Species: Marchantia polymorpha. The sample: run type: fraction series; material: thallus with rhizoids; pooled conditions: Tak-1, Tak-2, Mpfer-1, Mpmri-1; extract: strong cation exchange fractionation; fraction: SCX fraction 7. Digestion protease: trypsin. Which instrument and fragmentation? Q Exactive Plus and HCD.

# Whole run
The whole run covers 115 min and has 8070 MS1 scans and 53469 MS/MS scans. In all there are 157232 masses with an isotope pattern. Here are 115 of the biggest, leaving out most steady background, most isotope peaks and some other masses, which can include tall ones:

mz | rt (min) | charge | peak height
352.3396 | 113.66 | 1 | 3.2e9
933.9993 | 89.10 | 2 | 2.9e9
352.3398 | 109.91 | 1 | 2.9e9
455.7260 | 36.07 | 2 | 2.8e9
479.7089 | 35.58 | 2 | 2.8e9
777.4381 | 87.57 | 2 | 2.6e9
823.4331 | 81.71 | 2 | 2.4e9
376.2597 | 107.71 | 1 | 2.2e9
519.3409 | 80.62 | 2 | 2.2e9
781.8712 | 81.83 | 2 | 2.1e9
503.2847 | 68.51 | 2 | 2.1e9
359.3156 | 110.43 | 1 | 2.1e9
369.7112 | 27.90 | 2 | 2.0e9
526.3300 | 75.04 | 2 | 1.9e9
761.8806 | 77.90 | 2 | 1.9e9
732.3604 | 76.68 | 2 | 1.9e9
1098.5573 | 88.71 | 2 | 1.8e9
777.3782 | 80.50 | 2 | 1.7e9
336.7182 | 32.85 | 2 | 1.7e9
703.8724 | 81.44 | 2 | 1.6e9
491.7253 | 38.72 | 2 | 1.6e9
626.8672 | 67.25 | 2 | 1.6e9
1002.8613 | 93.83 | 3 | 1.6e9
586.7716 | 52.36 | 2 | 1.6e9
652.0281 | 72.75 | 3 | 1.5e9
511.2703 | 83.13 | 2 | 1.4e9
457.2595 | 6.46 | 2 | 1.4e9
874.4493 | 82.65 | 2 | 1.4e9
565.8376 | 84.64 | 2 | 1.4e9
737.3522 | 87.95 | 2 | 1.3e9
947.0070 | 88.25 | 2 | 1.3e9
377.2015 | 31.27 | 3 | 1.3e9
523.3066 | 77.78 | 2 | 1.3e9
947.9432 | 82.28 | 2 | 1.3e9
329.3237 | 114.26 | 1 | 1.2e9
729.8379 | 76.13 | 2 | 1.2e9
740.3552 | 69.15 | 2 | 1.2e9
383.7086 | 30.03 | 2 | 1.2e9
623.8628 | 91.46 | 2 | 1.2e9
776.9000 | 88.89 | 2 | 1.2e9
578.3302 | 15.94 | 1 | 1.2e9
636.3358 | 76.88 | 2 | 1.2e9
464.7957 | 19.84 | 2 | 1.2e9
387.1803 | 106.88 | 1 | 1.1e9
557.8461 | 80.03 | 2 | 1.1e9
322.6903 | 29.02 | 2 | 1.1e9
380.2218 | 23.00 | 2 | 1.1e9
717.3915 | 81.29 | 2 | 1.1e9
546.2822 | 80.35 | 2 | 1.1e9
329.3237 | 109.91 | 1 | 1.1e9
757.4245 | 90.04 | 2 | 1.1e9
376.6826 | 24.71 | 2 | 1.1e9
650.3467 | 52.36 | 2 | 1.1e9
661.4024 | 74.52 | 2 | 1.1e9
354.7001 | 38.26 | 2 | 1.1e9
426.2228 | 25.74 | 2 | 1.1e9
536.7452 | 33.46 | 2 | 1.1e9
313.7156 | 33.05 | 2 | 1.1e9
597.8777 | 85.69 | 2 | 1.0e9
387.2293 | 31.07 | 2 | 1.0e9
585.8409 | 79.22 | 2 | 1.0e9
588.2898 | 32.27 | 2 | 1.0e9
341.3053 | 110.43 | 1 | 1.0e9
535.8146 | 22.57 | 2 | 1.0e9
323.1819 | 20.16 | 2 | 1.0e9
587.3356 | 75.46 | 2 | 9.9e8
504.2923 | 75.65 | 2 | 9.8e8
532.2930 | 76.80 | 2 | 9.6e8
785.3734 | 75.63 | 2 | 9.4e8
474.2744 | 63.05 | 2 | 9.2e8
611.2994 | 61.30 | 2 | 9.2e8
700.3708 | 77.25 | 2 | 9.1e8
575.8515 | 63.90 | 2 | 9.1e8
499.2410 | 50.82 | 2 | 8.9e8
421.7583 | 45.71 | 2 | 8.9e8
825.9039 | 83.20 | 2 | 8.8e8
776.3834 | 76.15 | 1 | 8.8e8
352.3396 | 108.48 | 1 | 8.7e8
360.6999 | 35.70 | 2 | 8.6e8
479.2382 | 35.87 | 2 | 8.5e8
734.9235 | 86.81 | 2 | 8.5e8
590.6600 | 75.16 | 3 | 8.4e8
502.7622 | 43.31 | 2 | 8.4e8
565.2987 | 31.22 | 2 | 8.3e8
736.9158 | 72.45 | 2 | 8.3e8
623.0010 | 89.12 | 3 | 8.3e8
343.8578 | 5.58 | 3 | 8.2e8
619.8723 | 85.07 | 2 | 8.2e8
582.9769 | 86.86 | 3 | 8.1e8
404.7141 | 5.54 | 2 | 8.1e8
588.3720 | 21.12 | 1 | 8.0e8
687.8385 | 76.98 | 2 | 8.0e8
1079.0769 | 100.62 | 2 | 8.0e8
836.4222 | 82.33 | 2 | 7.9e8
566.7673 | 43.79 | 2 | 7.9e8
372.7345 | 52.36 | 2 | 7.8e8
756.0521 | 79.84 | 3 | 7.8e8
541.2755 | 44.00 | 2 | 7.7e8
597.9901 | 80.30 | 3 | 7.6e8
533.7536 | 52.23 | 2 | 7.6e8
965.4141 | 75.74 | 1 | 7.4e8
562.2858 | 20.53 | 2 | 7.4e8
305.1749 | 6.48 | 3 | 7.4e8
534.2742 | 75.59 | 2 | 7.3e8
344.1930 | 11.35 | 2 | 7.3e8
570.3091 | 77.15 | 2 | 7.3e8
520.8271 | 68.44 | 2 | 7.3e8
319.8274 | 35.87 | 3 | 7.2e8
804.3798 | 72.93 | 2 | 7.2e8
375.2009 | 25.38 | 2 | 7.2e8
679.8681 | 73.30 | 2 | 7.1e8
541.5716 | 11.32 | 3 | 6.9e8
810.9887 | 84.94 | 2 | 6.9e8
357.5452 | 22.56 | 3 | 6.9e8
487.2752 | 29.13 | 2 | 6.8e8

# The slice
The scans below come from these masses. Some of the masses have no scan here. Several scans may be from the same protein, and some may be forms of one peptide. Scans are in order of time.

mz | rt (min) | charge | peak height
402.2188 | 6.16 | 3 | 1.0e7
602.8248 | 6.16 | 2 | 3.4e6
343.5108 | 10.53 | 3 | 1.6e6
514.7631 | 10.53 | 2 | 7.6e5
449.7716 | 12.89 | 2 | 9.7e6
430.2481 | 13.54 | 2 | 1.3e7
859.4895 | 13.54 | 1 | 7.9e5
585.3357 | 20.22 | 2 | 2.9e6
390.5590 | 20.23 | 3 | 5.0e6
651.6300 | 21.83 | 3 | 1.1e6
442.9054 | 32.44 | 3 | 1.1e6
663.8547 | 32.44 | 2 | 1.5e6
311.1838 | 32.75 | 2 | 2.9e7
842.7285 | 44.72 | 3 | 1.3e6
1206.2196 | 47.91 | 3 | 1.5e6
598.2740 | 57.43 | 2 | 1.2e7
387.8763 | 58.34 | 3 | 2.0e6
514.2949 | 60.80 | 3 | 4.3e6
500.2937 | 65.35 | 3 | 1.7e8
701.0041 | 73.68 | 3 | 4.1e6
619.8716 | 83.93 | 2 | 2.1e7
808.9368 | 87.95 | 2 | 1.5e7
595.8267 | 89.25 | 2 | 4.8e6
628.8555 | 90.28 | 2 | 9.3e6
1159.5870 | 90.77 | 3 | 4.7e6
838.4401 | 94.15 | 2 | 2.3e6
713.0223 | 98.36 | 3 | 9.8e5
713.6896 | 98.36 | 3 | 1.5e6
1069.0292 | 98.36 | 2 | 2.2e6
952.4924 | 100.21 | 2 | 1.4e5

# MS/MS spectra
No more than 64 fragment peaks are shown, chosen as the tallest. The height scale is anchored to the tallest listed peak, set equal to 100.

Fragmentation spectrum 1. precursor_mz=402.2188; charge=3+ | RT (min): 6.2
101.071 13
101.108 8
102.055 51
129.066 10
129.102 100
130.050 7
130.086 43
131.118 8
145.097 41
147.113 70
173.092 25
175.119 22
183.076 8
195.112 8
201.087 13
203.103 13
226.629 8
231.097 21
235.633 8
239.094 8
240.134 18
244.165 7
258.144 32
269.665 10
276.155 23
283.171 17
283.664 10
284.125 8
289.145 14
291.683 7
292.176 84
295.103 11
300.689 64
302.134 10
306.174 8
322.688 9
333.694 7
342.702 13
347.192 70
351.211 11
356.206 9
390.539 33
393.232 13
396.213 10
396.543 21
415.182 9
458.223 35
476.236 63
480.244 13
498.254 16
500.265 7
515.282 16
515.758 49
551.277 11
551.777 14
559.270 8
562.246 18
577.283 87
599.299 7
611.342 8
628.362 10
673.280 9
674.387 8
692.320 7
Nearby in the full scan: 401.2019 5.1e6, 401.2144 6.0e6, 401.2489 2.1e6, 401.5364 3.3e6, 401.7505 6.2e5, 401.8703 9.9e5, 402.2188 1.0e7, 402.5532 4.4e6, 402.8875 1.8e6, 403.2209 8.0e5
Rank 1: KKEELTEAEK
P(correct): 0.99
Other candidates: none in contention
Marked peaks: a1 at 101.108, E immonium at 102.055, b2++ at 129.102, y1-NH3 at 130.086, y1 at 147.113, int. EA-CO at 173.092, int. EA-H2O at 183.076, int. EA at 201.087, int. TE-CO at 203.103, int. TE at 231.097, b4++ at 258.144, y2 at 276.155, int. TEA-H2O at 284.125, y5++ at 289.145, int. TEA at 302.134, b5-NH3++ at 306.174, y3 at 347.192, b6-H2O++ at 356.206, precursor-H2O+++ at 396.213, precursor-NH3+++ at 396.543, y4-H2O at 458.223, y4 at 476.236, b4-NH3 at 498.254, b4 at 515.282, y5-H2O at 559.270, y5 at 577.283, b5-NH3 at 611.342, b5 at 628.362

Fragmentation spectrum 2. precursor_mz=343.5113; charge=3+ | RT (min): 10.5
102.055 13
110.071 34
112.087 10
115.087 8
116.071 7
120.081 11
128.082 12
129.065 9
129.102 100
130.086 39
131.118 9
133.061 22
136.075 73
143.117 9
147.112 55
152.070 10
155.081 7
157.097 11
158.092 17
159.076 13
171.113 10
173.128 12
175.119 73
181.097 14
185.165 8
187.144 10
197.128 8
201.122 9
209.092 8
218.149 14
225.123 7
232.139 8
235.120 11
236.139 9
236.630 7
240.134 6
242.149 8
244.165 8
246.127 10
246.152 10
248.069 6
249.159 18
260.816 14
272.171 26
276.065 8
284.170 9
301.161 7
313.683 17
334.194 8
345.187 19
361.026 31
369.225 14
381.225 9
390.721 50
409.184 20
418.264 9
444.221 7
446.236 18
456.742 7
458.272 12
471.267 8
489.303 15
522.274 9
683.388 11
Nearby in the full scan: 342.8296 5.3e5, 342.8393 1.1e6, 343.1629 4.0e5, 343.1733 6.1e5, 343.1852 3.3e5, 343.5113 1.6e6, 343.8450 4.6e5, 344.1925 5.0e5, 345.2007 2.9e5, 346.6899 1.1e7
Rank 1: M(ox)TPGHASLAK
P(correct): 0.99
Other candidates: none in contention
Marked peaks: H immonium at 110.071, y1-H2O at 129.102, y1-NH3 at 130.086, y1 at 147.112, y2-NH3 at 201.122, y2 at 218.149, y8+++ at 260.816, y6++ at 313.683, y8++ at 390.721, y4 at 418.264, y5 at 489.303, y7 at 683.388

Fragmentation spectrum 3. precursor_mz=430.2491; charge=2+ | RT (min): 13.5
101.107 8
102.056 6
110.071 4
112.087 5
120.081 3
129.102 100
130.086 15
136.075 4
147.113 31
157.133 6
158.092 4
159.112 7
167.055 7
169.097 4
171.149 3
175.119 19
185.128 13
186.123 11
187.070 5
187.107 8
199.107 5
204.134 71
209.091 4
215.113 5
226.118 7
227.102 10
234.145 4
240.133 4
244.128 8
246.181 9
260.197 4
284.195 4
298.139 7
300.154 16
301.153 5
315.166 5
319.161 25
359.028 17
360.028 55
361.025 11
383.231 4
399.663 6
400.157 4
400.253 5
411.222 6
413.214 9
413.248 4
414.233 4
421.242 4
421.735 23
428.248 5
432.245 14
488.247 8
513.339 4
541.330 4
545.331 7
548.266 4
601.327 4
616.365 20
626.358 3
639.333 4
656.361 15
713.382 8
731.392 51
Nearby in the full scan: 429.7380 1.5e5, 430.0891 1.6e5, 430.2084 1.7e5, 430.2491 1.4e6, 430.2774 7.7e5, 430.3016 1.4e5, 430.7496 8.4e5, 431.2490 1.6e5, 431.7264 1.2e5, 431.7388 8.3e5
Rank 1: KDALIDGK
P(correct): 0.99
Other candidates: none in contention
Marked peaks: a1 at 101.107, y1-H2O at 129.102, y1-NH3 at 130.086, y1 at 147.113, int. AL-CO at 157.133, int. AL at 185.128, y2-H2O at 186.123, int. DA at 187.070, y2-NH3 at 187.107, y2 at 204.134, b2-H2O at 226.118, b2-NH3 at 227.102, b2 at 244.128, b3-NH3 at 298.139, int. DAL at 300.154, y3-H2O at 301.153, b3 at 315.166, y3 at 319.161, a4 at 400.253, b4-NH3 at 411.222, y4-H2O at 414.233, precursor-H2O++ at 421.242, precursor-NH3++ at 421.735, b4 at 428.248, y4 at 432.245, a5 at 513.339, b5 at 541.330, y5 at 545.331, y6 at 616.365, b6-NH3 at 639.333, b6 at 656.361, b7 at 713.382, y7 at 731.392

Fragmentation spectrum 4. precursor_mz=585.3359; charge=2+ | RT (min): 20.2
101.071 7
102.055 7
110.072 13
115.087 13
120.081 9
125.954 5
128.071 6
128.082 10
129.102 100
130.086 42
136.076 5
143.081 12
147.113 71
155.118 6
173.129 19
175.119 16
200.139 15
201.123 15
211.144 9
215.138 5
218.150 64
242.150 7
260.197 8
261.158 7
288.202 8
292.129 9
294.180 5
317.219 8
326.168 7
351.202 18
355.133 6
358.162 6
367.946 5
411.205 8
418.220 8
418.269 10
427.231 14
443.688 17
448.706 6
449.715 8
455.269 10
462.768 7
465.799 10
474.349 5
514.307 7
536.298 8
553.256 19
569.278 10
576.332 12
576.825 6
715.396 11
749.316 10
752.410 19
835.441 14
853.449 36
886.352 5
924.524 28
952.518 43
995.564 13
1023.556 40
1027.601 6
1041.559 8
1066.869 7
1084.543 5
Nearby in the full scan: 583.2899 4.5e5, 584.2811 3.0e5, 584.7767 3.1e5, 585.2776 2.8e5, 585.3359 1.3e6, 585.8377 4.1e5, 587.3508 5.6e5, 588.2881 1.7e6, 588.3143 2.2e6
Rank 1: AAVGRPAETVAK
P(correct): 0.99
Other candidates: none in contention
Marked peaks: E immonium at 102.055, a2 at 115.087, y1-H2O at 129.102, y1-NH3 at 130.086, b2 at 143.081, y1 at 147.113, y2-H2O at 200.139, y2-NH3 at 201.123, y2 at 218.150, b3 at 242.150, y3 at 317.219, b9-H2O++ at 418.220, y4 at 418.269, b9++ at 427.231, b5 at 455.269, y10++ at 514.307, precursor-H2O++ at 576.332, precursor-NH3++ at 576.825, y7 at 715.396, b8 at 752.410, b9-H2O at 835.441, b9 at 853.449, a10 at 924.524, b10 at 952.518, a11 at 995.564, b11 at 1023.556, y10 at 1027.601

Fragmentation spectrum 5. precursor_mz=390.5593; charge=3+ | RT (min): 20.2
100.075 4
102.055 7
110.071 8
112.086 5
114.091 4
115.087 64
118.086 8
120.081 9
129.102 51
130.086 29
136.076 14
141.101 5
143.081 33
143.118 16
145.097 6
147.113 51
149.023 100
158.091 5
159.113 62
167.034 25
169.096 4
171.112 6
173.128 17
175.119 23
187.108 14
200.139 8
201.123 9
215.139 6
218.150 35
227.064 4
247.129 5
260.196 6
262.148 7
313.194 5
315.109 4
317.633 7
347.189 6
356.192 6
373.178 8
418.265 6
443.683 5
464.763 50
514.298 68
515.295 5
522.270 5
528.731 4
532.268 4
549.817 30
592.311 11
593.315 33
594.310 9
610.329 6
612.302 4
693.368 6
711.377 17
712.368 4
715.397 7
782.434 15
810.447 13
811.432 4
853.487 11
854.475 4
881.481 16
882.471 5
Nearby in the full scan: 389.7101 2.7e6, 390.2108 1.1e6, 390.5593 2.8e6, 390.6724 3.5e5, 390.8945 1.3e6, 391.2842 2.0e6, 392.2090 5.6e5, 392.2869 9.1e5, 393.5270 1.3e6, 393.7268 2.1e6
Same neutral mass as scan 4, at another charge and at about the same time. Recurring here: scan 4's b2, y1, y2, y4, y7 and y10++.
Rank 1: AAVGRPAETVAK
P(correct): 0.99
Other candidates: none in contention
Marked peaks: E immonium at 102.055, R-NH3 immonium at 112.086, a2 at 115.087, y1-H2O at 129.102, y1-NH3 at 130.086, int. PA-CO at 141.101, b2 at 143.081, int. AV-CO at 143.118, y1 at 147.113, y3++ at 159.113, int. PA at 169.096, int. AV at 171.112, y2-H2O at 200.139, y2-NH3 at 201.123, y2 at 218.150, y4 at 418.265, y9++ at 464.763, y10++ at 514.298, y11++ at 549.817, y7 at 715.397, y8-H2O at 853.487, y8-NH3 at 854.475

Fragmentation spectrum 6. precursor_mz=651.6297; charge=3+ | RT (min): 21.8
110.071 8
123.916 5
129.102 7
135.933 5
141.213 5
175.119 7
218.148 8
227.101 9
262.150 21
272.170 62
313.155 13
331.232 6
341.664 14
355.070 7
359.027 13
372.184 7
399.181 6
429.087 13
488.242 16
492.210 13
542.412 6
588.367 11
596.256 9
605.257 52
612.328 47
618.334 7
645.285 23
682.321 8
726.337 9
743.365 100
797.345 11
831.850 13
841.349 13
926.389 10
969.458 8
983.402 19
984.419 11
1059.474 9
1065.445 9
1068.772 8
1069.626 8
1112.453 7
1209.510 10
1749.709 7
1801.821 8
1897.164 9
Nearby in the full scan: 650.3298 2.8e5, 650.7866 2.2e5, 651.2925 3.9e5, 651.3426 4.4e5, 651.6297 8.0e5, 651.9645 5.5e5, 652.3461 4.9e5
Rank 1: unknown

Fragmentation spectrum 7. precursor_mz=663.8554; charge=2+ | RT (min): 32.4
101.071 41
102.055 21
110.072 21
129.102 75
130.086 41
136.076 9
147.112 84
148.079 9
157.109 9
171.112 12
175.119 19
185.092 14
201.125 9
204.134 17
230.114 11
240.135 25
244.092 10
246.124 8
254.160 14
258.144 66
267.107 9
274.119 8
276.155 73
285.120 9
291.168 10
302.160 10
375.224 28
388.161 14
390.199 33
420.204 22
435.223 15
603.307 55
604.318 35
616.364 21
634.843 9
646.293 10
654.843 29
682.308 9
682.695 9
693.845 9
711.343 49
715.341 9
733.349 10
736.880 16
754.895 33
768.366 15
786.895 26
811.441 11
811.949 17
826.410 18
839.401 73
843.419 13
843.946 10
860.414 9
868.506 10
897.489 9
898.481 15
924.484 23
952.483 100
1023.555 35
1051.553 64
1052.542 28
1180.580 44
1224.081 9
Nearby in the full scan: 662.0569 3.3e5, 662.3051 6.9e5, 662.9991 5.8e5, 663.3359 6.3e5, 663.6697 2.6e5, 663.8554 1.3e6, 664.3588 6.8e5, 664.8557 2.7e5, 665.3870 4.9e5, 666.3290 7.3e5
Rank 1: RPENVDGALVEK
P(correct): 0.99
Other candidates: none in contention
Marked peaks: E immonium at 102.055, y1-H2O at 129.102, y1-NH3 at 130.086, y1 at 147.112, int. EN at 244.092, b2 at 254.160, y2-H2O at 258.144, y2 at 276.155, y3 at 375.224, b8++ at 420.204, y6 at 616.364, precursor-H2O++ at 654.843, b6 at 711.343, b7 at 768.366, b8 at 839.401, a9 at 924.484, b9 at 952.483, a10 at 1023.555, b10 at 1051.553

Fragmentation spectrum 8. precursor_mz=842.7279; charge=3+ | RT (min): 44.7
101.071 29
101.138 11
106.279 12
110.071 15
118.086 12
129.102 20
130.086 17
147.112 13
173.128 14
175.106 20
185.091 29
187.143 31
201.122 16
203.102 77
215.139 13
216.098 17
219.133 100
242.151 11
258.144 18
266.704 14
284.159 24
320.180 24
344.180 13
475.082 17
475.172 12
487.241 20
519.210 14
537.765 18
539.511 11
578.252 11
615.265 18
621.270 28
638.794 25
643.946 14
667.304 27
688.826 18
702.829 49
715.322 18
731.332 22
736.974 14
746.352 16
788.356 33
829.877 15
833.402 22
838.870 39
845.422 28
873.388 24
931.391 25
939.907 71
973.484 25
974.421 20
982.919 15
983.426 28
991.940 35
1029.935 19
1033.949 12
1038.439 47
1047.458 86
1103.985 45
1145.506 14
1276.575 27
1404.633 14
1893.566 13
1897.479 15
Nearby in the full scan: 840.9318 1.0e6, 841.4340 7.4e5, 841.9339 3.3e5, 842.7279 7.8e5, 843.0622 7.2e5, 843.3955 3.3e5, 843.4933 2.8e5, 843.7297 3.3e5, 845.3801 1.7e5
Rank 1: TIQHEHVQTSDGAGNTSDSQITTV
P(correct): 0.99
Other candidates: none in contention
Marked peaks: Q immonium at 101.071, H immonium at 110.071, y1 at 118.086, int. TT-CO at 175.106, int. TT-H2O at 185.091, a2 at 187.143, y2-H2O at 201.122, int. TT at 203.102, b2 at 215.139, int. NT at 216.098, y2 at 219.133, y3 at 320.180, b8++ at 487.241, b9++ at 537.765, b11++ at 638.794, b12++ at 667.304, b13++ at 702.829, b14++ at 731.332, b6 at 746.352, b15++ at 788.356, b16-H2O++ at 829.877, y8-NH3 at 833.402, b16++ at 838.870, b7 at 845.422, b17-H2O++ at 873.388, b18-NH3++ at 931.391, b18++ at 939.907, b8 at 973.484, b19-H2O++ at 974.421, b19++ at 983.426, b20-H2O++ at 1038.439, b20++ at 1047.458, b21++ at 1103.985, b22-H2O++ at 1145.506, b11 at 1276.575, b13 at 1404.633

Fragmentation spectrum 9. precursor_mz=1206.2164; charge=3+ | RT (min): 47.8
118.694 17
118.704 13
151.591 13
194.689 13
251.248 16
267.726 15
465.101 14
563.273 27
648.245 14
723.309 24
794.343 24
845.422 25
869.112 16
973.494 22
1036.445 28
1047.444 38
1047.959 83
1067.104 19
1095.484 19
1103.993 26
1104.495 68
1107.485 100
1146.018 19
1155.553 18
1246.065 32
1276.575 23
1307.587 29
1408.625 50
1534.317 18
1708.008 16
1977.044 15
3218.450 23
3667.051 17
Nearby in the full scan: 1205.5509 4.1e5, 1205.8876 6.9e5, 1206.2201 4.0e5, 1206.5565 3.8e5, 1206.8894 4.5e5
Rank 1: TIQHEHVQTSDGAGNTSDSQITTVAQNAC(cam)SNQSK via the M+2 peak
P(correct): 0.80
Other candidates: TIQHEHVQTSDGAGN(deam)TSDSQITTVAQNAC(cam)SNQSK via the M+1 peak, 0.05
Deamidation and a 13C precursor both add about 1 Da.
Marked peaks for the first candidate: y5 at 563.273, y6 at 723.309, y7 at 794.343, b7 at 845.422, b8 at 973.494, y9 at 1036.445, b20++ at 1047.444, b21-NH3++ at 1095.484, b21++ at 1103.993, b21++ 13C at 1104.495, y10 at 1107.485, b22-NH3++ at 1146.018, b24-NH3++ at 1246.065, b11 at 1276.575, y12 at 1307.587, y13 at 1408.625

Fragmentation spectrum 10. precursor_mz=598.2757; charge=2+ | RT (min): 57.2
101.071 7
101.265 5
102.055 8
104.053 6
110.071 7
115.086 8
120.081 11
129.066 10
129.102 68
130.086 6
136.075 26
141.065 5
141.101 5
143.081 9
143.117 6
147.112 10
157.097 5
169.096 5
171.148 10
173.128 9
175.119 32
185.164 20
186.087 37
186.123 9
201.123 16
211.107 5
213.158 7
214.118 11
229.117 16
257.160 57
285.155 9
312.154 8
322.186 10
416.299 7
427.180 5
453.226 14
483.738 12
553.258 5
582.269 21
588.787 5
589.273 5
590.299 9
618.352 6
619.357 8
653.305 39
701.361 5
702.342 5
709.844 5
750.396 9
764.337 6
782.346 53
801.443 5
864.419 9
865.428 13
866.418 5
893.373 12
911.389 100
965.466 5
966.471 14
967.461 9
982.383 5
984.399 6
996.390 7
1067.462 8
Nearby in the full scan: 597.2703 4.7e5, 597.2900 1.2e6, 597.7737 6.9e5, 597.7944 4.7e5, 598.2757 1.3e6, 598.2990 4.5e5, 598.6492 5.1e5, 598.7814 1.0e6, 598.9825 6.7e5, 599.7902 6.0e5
Rank 1: AGGVEEAEMFR
P(correct): 0.99
Other candidates: none in contention
Marked peaks: a2 at 101.071, E immonium at 102.055, M immonium at 104.053, F immonium at 120.081, b2 at 129.066, int. GV-CO at 129.102, int. GV at 157.097, y1 at 175.119, b3 at 186.087, int. VE-CO at 201.123, int. VE-H2O at 211.107, int. GGV at 214.118, int. VE at 229.117, a4 at 257.160, b4 at 285.155, y2 at 322.186, y3 at 453.226, y4 at 582.269, y5 at 653.305, y6-H2O at 764.337, y6 at 782.346, y7-H2O at 893.373, y7 at 911.389

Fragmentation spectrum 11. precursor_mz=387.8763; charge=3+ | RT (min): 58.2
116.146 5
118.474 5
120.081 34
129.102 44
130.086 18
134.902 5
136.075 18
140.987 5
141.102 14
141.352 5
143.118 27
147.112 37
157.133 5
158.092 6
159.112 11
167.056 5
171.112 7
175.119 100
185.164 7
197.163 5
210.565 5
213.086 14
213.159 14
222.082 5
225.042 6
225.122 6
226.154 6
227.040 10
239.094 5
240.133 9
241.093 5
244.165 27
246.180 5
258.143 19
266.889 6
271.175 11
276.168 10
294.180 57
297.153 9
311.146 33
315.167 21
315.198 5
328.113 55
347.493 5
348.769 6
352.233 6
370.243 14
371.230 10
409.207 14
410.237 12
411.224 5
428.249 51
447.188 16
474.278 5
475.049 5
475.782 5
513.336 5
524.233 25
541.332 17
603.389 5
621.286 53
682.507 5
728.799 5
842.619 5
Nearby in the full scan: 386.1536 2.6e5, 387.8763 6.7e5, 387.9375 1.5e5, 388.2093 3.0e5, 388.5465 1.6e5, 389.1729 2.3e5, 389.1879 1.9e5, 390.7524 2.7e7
Rank 1: KELGLPDDFK
P(correct): 0.99
Other candidates: none in contention
Marked peaks: F immonium at 120.081, y1-H2O at 129.102, y1-NH3 at 130.086, int. LG-CO at 143.118, y1 at 147.112, int. LG at 171.112, int. PD at 213.086, b2-H2O at 240.133, b2 at 258.143, y2-H2O at 276.168, y2 at 294.180, y5++ at 311.146, int. PDD at 328.113, b3 at 371.230, y3 at 409.207, b4-H2O at 410.237, b4-NH3 at 411.224, b4 at 428.249, a5 at 513.336, y4 at 524.233, b5 at 541.332, y5 at 621.286

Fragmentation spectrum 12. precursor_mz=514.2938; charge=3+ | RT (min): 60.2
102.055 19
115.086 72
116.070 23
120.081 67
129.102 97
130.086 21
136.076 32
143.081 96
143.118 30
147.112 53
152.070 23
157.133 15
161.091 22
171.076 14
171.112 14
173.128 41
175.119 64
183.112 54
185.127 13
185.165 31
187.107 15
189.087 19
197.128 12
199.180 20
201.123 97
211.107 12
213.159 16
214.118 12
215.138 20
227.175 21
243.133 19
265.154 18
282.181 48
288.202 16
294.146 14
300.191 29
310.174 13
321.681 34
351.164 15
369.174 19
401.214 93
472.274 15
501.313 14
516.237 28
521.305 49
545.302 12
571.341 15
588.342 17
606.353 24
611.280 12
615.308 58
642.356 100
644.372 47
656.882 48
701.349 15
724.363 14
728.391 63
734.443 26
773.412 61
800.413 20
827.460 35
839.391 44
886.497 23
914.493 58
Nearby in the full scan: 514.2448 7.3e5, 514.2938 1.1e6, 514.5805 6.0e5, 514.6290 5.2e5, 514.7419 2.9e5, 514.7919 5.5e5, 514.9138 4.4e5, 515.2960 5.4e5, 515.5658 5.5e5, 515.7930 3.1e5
Rank 1: EVTGIASIKPPVSSR
P(correct): 0.90
Other candidates: none in contention
Marked peaks: a1 at 102.055, y1 at 175.119, a2 at 201.123, b2-H2O at 211.107, y6++ at 321.681, b4-H2O at 369.174, y10++ at 521.305, y5 at 545.302, b12-NH3++ at 588.342, y12++ at 606.353, y6 at 642.356, y13++ at 656.882

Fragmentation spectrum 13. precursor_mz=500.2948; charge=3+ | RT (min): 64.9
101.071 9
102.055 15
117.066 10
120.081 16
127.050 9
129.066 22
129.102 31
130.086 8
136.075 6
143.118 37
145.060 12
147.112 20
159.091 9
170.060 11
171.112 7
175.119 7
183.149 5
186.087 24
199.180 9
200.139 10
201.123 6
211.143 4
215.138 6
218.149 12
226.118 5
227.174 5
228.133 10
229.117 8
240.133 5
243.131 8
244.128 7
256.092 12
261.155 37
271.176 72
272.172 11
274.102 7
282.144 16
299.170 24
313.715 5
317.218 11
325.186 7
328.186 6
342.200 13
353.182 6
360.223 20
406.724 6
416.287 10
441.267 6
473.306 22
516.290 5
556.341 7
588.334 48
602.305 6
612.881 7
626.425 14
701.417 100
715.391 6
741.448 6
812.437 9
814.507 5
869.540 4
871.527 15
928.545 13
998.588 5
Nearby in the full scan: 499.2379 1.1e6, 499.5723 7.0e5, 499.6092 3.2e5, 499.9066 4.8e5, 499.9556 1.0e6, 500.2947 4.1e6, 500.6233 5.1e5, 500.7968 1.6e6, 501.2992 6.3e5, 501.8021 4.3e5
Rank 1: GSELIEKDPLVVAK via the M+1 peak
P(correct): 0.90
Other candidates: none in contention
Marked peaks: E immonium at 102.055, a2 at 117.066, b2-H2O at 127.050, y1-H2O at 129.102, y1-NH3 at 130.086, b2 at 145.060, y1 at 147.112, y2-H2O at 200.139, y2-NH3 at 201.123, y2 at 218.149, b3-H2O at 256.092, b3 at 274.102, y6++ at 313.715, y3 at 317.218, y4 at 416.287, y10++ at 556.341, y11++ at 612.881, y6 at 626.425, y7 at 741.448, y8 at 869.540, y9 at 998.588

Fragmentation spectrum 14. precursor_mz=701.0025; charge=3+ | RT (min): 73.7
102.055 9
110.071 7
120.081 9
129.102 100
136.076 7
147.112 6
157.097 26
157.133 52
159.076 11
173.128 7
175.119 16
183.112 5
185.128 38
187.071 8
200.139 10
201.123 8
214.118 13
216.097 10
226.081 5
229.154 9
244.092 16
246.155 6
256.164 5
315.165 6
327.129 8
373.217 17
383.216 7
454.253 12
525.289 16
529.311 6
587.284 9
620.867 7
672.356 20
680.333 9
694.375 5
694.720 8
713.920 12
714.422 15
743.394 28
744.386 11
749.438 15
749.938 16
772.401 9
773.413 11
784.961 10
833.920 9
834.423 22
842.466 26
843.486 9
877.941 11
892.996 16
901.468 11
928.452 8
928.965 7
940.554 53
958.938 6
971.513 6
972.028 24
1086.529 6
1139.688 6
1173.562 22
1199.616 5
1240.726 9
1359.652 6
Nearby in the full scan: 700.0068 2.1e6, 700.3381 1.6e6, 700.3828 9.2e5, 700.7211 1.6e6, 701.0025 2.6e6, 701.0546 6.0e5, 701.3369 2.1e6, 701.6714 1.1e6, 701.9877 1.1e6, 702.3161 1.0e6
Rank 1: ALADDQQSVSDEVAFAAHAR
P(correct): 0.99
Other candidates: none in contention
Marked peaks: E immonium at 102.055, H immonium at 110.071, F immonium at 120.081, a2 at 157.133, y1 at 175.119, b2 at 185.128, y2 at 246.155, b3 at 256.164, int. QSV at 315.165, y3 at 383.216, y4 at 454.253, y5 at 525.289, y11++ at 587.284, y6 at 672.356, y13++ at 680.333, y7 at 743.394, y8 at 842.466, y18++ at 958.938, y9 at 971.513, y10 at 1086.529, y11 at 1173.562, y13 at 1359.652

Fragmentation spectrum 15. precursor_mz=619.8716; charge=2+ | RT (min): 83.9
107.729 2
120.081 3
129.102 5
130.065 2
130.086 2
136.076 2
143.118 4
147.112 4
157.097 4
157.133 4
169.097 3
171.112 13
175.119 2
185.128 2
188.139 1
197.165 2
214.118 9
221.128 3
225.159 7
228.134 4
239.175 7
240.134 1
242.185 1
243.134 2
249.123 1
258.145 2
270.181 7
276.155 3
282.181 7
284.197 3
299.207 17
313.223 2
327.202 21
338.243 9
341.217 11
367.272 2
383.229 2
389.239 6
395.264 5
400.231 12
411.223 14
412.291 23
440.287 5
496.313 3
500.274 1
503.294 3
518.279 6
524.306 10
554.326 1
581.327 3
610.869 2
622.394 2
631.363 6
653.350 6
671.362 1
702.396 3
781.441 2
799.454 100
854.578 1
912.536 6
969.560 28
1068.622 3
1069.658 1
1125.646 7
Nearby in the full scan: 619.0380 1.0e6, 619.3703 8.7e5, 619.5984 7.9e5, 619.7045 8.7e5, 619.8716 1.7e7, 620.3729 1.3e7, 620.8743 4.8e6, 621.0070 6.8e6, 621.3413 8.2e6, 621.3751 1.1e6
Rank 1: LGVGLPALEIEK
P(correct): 0.99
Other candidates: none in contention
Marked peaks: y1-H2O at 129.102, y1-NH3 at 130.086, a2 at 143.118, y1 at 147.112, int. GV at 157.097, int. AL-CO at 157.133, int. PA at 169.097, b2 at 171.112, int. AL at 185.128, int. GVG at 214.118, a3 at 242.185, int. LE at 243.134, y2-H2O at 258.145, b3 at 270.181, y2 at 276.155, int. LPA at 282.181, a4 at 299.207, b4 at 327.202, y3 at 389.239, int. LPAL at 395.264, y7++ at 400.231, int. PALE at 411.223, a5 at 412.291, b5 at 440.287, y4-H2O at 500.274, y4 at 518.279, int. PALEI at 524.306, y11-H2O++ at 554.326, precursor-H2O++ at 610.869, y5 at 631.363, int. PALEIE at 653.350, y6 at 702.396, y7-H2O at 781.441, y7 at 799.454, y8 at 912.536, y9 at 969.560, y10 at 1068.622, y11 at 1125.646

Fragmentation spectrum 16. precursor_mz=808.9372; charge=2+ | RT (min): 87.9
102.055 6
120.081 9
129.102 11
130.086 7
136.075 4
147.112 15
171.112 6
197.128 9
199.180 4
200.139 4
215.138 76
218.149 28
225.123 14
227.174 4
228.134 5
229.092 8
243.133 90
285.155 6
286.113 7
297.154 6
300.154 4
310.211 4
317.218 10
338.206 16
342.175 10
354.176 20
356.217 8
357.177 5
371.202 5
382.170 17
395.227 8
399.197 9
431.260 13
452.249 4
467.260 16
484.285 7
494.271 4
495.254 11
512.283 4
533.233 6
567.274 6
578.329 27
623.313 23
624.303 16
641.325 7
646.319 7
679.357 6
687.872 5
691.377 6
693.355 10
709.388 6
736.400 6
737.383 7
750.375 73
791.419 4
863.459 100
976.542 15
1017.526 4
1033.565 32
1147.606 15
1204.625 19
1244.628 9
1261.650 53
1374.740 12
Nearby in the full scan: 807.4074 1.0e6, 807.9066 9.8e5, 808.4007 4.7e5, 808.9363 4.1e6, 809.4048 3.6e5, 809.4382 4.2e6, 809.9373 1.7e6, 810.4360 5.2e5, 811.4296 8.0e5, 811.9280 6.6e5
Rank 1: ELLGGNGILGDFNVAK
P(correct): 0.99
Other candidates: none in contention
Marked peaks: a1 at 102.055, F immonium at 120.081, y1-H2O at 129.102, y1-NH3 at 130.086, y1 at 147.112, int. LG at 171.112, int. LL-CO at 199.180, y2-H2O at 200.139, a2 at 215.138, y2 at 218.149, b2-H2O at 225.123, int. LL at 227.174, int. LGG at 228.134, int. GGN at 229.092, b2 at 243.133, int. NGI at 285.155, int. GGNG at 286.113, y3 at 317.218, b3-H2O at 338.206, int. LGGN at 342.175, b3 at 356.217, b4-H2O at 395.227, y4 at 431.260, b5-H2O at 452.249, b6-NH3 at 567.274, y5 at 578.329, b7-H2O at 623.313, b7-NH3 at 624.303, b7 at 641.325, y14-NH3++ at 679.357, y14++ at 687.872, y6 at 693.355, b8-H2O at 736.400, b8-NH3 at 737.383, y7 at 750.375, y8 at 863.459, y9 at 976.542, y10 at 1033.565, y11 at 1147.606, y12 at 1204.625, y13-NH3 at 1244.628, y13 at 1261.650, y14 at 1374.740

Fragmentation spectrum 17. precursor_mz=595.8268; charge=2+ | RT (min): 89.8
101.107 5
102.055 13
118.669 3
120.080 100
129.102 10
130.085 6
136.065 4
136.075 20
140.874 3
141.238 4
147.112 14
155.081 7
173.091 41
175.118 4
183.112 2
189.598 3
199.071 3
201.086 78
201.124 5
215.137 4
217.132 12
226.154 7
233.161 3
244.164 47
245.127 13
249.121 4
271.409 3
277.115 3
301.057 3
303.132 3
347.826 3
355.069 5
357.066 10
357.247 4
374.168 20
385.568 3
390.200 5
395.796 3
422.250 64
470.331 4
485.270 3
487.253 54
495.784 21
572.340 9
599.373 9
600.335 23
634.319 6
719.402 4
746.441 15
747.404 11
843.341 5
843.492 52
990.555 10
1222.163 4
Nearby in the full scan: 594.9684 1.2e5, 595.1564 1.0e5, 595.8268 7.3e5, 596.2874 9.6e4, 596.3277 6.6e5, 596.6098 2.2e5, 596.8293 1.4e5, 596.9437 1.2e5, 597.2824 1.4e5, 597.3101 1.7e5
Rank 1: AEFPFELIPK
P(correct): 0.99
Other candidates: none in contention
Marked peaks: K immonium at 101.107, E immonium at 102.055, F immonium at 120.080, y1-H2O at 129.102, y1-NH3 at 130.085, y1 at 147.112, a2 at 173.091, b2 at 201.086, int. FP-CO at 217.132, y2-H2O at 226.154, y2 at 244.164, int. FP at 245.127, int. EF-CO at 249.121, int. EF at 277.115, y3 at 357.247, int. EFP at 374.168, int. FEL at 390.200, y7++ at 422.250, y4 at 470.331, int. PFEL at 487.253, y8++ at 495.784, y5 at 599.373, int. PFELI at 600.335, y6 at 746.441, y7 at 843.492, y8 at 990.555

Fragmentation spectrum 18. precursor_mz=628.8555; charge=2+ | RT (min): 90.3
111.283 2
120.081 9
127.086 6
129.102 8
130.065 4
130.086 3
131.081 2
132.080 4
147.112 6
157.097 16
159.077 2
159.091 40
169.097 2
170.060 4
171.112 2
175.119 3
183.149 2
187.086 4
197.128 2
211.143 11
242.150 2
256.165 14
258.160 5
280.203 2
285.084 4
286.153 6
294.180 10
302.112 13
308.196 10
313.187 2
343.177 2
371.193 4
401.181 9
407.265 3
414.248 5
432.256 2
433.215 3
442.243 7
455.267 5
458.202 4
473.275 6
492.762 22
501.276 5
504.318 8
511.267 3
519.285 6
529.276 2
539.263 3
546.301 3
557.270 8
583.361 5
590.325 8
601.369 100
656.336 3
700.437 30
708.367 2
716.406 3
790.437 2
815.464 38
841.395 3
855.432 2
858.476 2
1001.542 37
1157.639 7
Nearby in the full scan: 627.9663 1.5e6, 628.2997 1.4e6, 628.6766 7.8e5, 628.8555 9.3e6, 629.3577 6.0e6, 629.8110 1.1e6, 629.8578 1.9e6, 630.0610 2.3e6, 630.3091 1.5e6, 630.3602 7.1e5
Rank 1: VGVWDVPPIFK
P(correct): 0.99
Other candidates: none in contention
Marked peaks: F immonium at 120.081, a2 at 129.102, y1-NH3 at 130.086, y1 at 147.112, b2 at 157.097, W immonium at 159.091, int. PI-CO at 183.149, int. VP at 197.128, int. PI at 211.143, b3 at 256.165, int. VW-CO at 258.160, int. VW at 286.153, y2 at 294.180, int. WD at 302.112, int. PPI at 308.196, int. GVW at 343.177, int. VWD at 401.181, y3 at 407.265, a4 at 414.248, b4 at 442.243, int. PPIF at 455.267, int. GVWD at 458.202, y8-NH3++ at 492.762, y8++ at 501.276, y4 at 504.318, a5 at 529.276, b5-H2O at 539.263, b5 at 557.270, y5 at 601.369, b6 at 656.336, y6 at 700.437, y7 at 815.464, y8 at 1001.542, y10 at 1157.639
Likely co-fragmented peptide: VAAAIADSDIVAAAVLSGNR (3+, m/z 628.68): b2 at 171.112, y1 at 175.119, b3 at 242.150, b4 at 313.187, y4 at 433.215, y5 at 546.301, y7 at 716.406, y9 at 858.476

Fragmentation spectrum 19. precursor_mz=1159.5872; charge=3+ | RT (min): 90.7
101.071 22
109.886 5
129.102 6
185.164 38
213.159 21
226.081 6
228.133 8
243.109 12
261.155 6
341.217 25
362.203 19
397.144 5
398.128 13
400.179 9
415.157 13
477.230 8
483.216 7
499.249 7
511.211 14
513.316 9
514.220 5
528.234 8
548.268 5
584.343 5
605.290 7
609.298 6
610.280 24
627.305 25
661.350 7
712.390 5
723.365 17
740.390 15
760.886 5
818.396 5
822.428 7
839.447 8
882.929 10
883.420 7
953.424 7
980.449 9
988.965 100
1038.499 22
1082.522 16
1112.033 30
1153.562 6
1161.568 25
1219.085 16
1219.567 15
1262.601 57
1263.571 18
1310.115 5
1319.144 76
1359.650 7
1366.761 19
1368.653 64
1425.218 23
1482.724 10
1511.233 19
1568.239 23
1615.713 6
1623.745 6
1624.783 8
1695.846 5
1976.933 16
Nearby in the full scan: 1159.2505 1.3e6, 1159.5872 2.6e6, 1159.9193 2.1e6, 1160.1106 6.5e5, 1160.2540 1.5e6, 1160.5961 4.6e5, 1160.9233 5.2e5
Rank 1: IVQNGDIVLSDVFVPDEDRLANINSFQDTNK via the M+1 peak
P(correct): 0.99
Other candidates: none in contention
Marked peaks: Q immonium at 101.071, y1-H2O at 129.102, a2 at 185.164, b2 at 213.159, int. VQ at 228.133, int. QN at 243.109, y2 at 261.155, b3 at 341.217, y3 at 362.203, int. NGDI at 400.179, int. QNGD at 415.157, y4 at 477.230, y5 at 605.290, b6-H2O at 609.298, b6-NH3 at 610.280, b6 at 627.305, b7-NH3 at 723.365, b7 at 740.390, y13++ at 760.886, y14++ at 818.396, b8-NH3 at 822.428, b8 at 839.447, y15++ at 882.929, y8 at 953.424, y17-NH3++ at 980.449, y17++ at 988.965, y18++ at 1038.499, y19++ at 1112.033, precursor-NH3+++ at 1153.562, y20++ at 1161.568, y21++ at 1219.085, y22++ at 1262.601, y23-H2O++ at 1310.115, y23++ at 1319.144, y24-H2O++ at 1359.650, y24++ at 1368.653, y25++ at 1425.218, y26++ at 1482.724, y27++ at 1511.233, y28++ at 1568.239, y17 at 1976.933

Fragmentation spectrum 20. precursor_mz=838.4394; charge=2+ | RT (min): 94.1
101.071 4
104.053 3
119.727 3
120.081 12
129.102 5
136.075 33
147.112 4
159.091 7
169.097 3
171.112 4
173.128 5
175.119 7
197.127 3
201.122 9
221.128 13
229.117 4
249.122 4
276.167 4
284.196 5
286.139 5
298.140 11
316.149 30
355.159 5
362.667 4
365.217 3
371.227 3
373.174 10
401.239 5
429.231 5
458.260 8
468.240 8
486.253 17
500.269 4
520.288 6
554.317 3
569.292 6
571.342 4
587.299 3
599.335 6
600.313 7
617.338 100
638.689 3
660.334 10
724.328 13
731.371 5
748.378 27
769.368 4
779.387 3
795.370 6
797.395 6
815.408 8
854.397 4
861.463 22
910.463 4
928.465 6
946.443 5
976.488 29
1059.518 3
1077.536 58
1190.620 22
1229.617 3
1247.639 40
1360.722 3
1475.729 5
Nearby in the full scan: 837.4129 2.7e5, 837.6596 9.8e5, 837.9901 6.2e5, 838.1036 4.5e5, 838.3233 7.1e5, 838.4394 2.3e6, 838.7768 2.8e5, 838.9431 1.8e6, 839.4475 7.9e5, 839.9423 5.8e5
Rank 1: ISDLGLTDLMPPFTR
P(correct): 0.99
Other candidates: none in contention
Marked peaks: M immonium at 104.053, F immonium at 120.081, int. LG at 171.112, a2 at 173.128, y1 at 175.119, b2 at 201.122, int. FT-CO at 221.128, int. DL at 229.117, int. FT at 249.122, y2 at 276.167, int. LGL at 284.196, int. DLG at 286.139, b3-H2O at 298.140, b3 at 316.149, a4 at 401.239, b4 at 429.231, a5 at 458.260, b5-H2O at 468.240, b5 at 486.253, y4 at 520.288, a6 at 571.342, y10-NH3++ at 587.299, b6 at 599.335, y5-NH3 at 600.313, y5 at 617.338, y6 at 748.378, b8-H2O at 797.395, b8 at 815.408, y7 at 861.463, y8 at 976.488, y9-H2O at 1059.518, y9 at 1077.536, y10 at 1190.620, y11-H2O at 1229.617, y11 at 1247.639, y12 at 1360.722

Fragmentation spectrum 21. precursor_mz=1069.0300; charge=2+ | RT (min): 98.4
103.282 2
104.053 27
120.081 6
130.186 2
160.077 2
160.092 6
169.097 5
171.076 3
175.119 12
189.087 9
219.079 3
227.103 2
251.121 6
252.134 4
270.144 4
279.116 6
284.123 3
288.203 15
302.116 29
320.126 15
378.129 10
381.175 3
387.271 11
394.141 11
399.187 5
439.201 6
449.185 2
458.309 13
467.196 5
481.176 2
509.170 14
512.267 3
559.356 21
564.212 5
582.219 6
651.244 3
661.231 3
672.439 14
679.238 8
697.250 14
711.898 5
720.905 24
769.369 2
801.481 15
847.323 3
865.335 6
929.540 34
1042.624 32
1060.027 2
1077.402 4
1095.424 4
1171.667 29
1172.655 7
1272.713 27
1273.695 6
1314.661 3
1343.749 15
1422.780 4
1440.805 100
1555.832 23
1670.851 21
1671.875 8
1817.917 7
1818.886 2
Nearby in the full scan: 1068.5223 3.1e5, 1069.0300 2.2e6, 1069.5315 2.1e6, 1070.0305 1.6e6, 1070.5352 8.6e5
Rank 1: TSMFDDPATEIQELTAVIR
P(correct): 0.99
Other candidates: none in contention
Marked peaks: M immonium at 104.053, F immonium at 120.081, int. PA at 169.097, b2-H2O at 171.076, y1 at 175.119, b2 at 189.087, int. SM at 219.079, int. MF-CO at 251.121, int. PAT-H2O at 252.134, int. PAT at 270.144, int. MF at 279.116, int. DPA at 284.123, y2 at 288.203, b3-H2O at 302.116, b3 at 320.126, int. FDD at 378.129, y3 at 387.271, int. MFD at 394.141, int. PATE at 399.187, a4 at 439.201, b4-H2O at 449.185, y4 at 458.309, b4 at 467.196, int. SMFD at 481.176, int. MFDD at 509.170, int. PATEI at 512.267, y5 at 559.356, b5-H2O at 564.212, b5 at 582.219, y6 at 672.439, b6-H2O at 679.238, b6 at 697.250, y13-H2O++ at 711.898, y13++ at 720.905, y7 at 801.481, b8-H2O at 847.323, b8 at 865.335, y8 at 929.540, y9 at 1042.624, precursor-H2O++ at 1060.027, b10 at 1095.424, y10 at 1171.667, y11 at 1272.713, y12 at 1343.749, y13-H2O at 1422.780, y13 at 1440.805, y14 at 1555.832, y15 at 1670.851, y16 at 1817.917

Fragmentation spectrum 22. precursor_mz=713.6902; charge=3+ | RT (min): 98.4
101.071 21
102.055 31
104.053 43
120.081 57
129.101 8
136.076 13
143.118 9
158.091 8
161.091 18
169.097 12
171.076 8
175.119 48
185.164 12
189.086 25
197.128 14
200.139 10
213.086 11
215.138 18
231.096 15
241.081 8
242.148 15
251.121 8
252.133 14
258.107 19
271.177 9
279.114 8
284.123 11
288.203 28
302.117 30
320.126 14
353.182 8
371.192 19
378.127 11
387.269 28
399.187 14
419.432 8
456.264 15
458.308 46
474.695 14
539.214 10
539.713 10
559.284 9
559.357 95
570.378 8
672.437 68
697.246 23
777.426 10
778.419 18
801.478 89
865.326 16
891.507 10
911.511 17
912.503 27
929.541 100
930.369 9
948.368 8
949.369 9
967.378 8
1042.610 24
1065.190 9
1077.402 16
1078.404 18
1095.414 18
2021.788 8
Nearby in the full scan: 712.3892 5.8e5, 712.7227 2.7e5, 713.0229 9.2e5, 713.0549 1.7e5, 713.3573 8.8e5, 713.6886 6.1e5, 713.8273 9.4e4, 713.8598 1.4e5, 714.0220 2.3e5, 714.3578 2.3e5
Rank 1: TSMFDDPATEIQELTAVIR via the M+2 peak
P(correct): 0.99
Other candidates: none in contention
Marked peaks: Q immonium at 101.071, E immonium at 102.055, M immonium at 104.053, F immonium at 120.081, y1-NH3 at 158.091, a2 at 161.091, int. PA at 169.097, b2-H2O at 171.076, y1 at 175.119, b2 at 189.086, int. LT-H2O at 197.128, int. DP at 213.086, int. LT at 215.138, int. TE at 231.096, int. IQ at 242.148, int. MF-CO at 251.121, int. QE at 258.107, y2-NH3 at 271.177, int. MF at 279.114, int. DPA at 284.123, y2 at 288.203, b3-H2O at 302.117, b3 at 320.126, int. EIQ-H2O at 353.182, int. EIQ at 371.192, int. FDD at 378.127, y3 at 387.269, int. PATE at 399.187, y8-H2O++ at 456.264, y4 at 458.308, y5 at 559.357, y6 at 672.437, b6 at 697.246, y14++ at 778.419, y7 at 801.478, b8 at 865.326, y8-H2O at 911.511, y8-NH3 at 912.503, y8 at 929.541, b9-H2O at 948.368, b9-H2O 13C at 949.369, y9 at 1042.610, b10-H2O at 1077.402, b10-H2O 13C at 1078.404, b10 at 1095.414

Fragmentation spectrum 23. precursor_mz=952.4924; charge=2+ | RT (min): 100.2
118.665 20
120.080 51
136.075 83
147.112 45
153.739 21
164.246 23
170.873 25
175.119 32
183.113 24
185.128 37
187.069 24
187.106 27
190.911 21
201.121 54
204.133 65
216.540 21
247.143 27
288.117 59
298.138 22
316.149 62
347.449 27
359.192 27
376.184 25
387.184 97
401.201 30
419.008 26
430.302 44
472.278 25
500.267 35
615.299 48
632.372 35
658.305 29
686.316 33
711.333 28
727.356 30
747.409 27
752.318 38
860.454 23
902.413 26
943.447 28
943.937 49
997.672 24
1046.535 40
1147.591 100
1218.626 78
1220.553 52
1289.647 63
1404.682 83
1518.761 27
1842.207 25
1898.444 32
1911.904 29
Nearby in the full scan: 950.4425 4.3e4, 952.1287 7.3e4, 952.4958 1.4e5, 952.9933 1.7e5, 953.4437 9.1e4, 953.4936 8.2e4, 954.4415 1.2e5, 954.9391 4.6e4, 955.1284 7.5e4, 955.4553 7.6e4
Rank 1: VTDALDAATDAIDAMLLGK
P(correct): 0.99
Other candidates: none in contention
Marked peaks: y1 at 147.112, b2-H2O at 183.113, int. AL at 185.128, int. DA at 187.069, y2-NH3 at 187.106, b2 at 201.121, y2 at 204.133, int. TDA at 288.117, b3-H2O at 298.138, b3 at 316.149, a4 at 359.192, b4 at 387.184, int. TDAL at 401.201, y4 at 430.302, b5 at 500.267, b6 at 615.299, y6 at 632.372, b7 at 686.316, y7 at 747.409, y10 at 1046.535, y11 at 1147.591, y12 at 1218.626, y13 at 1289.647, y14 at 1404.682

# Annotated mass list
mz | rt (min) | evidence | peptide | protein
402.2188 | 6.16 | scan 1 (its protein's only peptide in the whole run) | KKEELTEAEK | Uncharacterized protein (A0A176VWI2) (rests on one peptide)
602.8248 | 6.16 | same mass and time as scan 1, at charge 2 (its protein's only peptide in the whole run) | KKEELTEAEK | Uncharacterized protein (A0A176VWI2) (rests on one peptide)
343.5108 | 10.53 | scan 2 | M(ox)TPGHASLAK | Uncharacterized protein (A0A176WGF8)
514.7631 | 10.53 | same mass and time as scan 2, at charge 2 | M(ox)TPGHASLAK | Uncharacterized protein (A0A176WGF8)
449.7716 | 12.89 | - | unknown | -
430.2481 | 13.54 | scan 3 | KDALIDGK | phosphoribosylformylglycinamidine cyclo-ligase (A0A176WNI2)
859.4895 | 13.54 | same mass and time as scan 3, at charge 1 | KDALIDGK | phosphoribosylformylglycinamidine cyclo-ligase (A0A176WNI2)
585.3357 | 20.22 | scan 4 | AAVGRPAETVAK | Proteasome activator subunit 4 (A0A176VSX2)
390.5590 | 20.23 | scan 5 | AAVGRPAETVAK | Proteasome activator subunit 4 (A0A176VSX2)
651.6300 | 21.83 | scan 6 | unknown | -
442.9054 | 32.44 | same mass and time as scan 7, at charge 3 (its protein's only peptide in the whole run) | RPENVDGALVEK | NADH dehydrogenase [ubiquinone] 1 alpha subcomplex subunit 12 (A0A176VZ53) (rests on one peptide)
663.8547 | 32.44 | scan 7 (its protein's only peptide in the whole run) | RPENVDGALVEK | NADH dehydrogenase [ubiquinone] 1 alpha subcomplex subunit 12 (A0A176VZ53) (rests on one peptide)
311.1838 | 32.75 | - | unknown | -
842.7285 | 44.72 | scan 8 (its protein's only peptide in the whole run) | TIQHEHVQTSDGAGNTSDSQITTV | CHCH domain-containing protein (A0AAF6BIK3) (rests on one peptide)
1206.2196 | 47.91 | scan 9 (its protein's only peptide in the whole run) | TIQHEHVQTSDGAGNTSDSQITTVAQNAC(cam)SNQSK via the M+2 peak (uncertain) | CHCH domain-containing protein (A0AAF6BIK3) (rests on one peptide)
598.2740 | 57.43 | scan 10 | AGGVEEAEMFR | phosphoribosylformylglycinamidine cyclo-ligase (A0A176WNI2)
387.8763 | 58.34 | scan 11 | KELGLPDDFK | PORR domain-containing protein (A0A176WHH0)
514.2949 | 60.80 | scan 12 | EVTGIASIKPPVSSR | Uncharacterized protein (A0A176WGF8)
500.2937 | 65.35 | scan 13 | GSELIEKDPLVVAK via the M+1 peak | PORR domain-containing protein (A0A176WHH0)
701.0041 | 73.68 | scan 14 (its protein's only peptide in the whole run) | ALADDQQSVSDEVAFAAHAR | Plastid division regulator MinE (A0A176WJI5) (rests on one peptide)
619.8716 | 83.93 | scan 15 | LGVGLPALEIEK | Uncharacterized protein (A0A176WGF8)
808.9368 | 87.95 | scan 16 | ELLGGNGILGDFNVAK | Uncharacterized protein (A0A176WGF8)
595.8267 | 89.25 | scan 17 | AEFPFELIPK | Uncharacterized protein (A0A176WGF8)
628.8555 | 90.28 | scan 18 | VGVWDVPPIFK | phosphoribosylformylglycinamidine cyclo-ligase (A0A176WNI2)
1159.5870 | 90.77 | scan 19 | IVQNGDIVLSDVFVPDEDRLANINSFQDTNK via the M+1 peak | Uncharacterized protein (A0A176WGF8)
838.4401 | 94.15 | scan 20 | ISDLGLTDLMPPFTR | Proteasome activator subunit 4 (A0A176VSX2)
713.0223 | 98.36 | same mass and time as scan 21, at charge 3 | TSMFDDPATEIQELTAVIR | t-SNARE coiled-coil homology domain-containing protein (A0A176VPD5)
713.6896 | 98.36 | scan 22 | TSMFDDPATEIQELTAVIR via the M+2 peak | t-SNARE coiled-coil homology domain-containing protein (A0A176VPD5)
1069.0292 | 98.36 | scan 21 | TSMFDDPATEIQELTAVIR | t-SNARE coiled-coil homology domain-containing protein (A0A176VPD5)
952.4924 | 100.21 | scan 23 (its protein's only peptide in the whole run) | VTDALDAATDAIDAMLLGK | Nonsense-mediated mRNA decay factor SMG8 (A0AAF6B927) (rests on one peptide)

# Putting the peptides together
- Scans 2, 12, 15, 16, 17 and 19: 6 peptides of Uncharacterized protein (AXG93_4421s1270, A0A176WGF8). These scans cover residues 40-51, 106-115, 273-303, 377-386, 402-417 and 442-456 of its 460 residues.
- Scans 3, 10 and 18: 3 peptides of phosphoribosylformylglycinamidine cyclo-ligase (AXG93_4875s1340, A0A176WNI2). These scans cover residues 228-235, 335-345 and 350-360 of its 403 residues.
- Scans 4, 5 and 20: 2 peptides of Proteasome activator subunit 4 (AXG93_1217s1220, A0A176VSX2). These scans cover residues 1314-1328 and 1570-1581 of its 1943 residues.
- Scans 8 and 9: 2 peptides of CHCH domain-containing protein (Mp_5g15140, A0AAF6BIK3). These scans cover residues 79-112 of its 147 residues.
- Scans 11 and 13: 2 peptides of PORR domain-containing protein (AXG93_3242s1520, A0A176WHH0). These scans cover residues 204-213 and 398-411 of its 578 residues.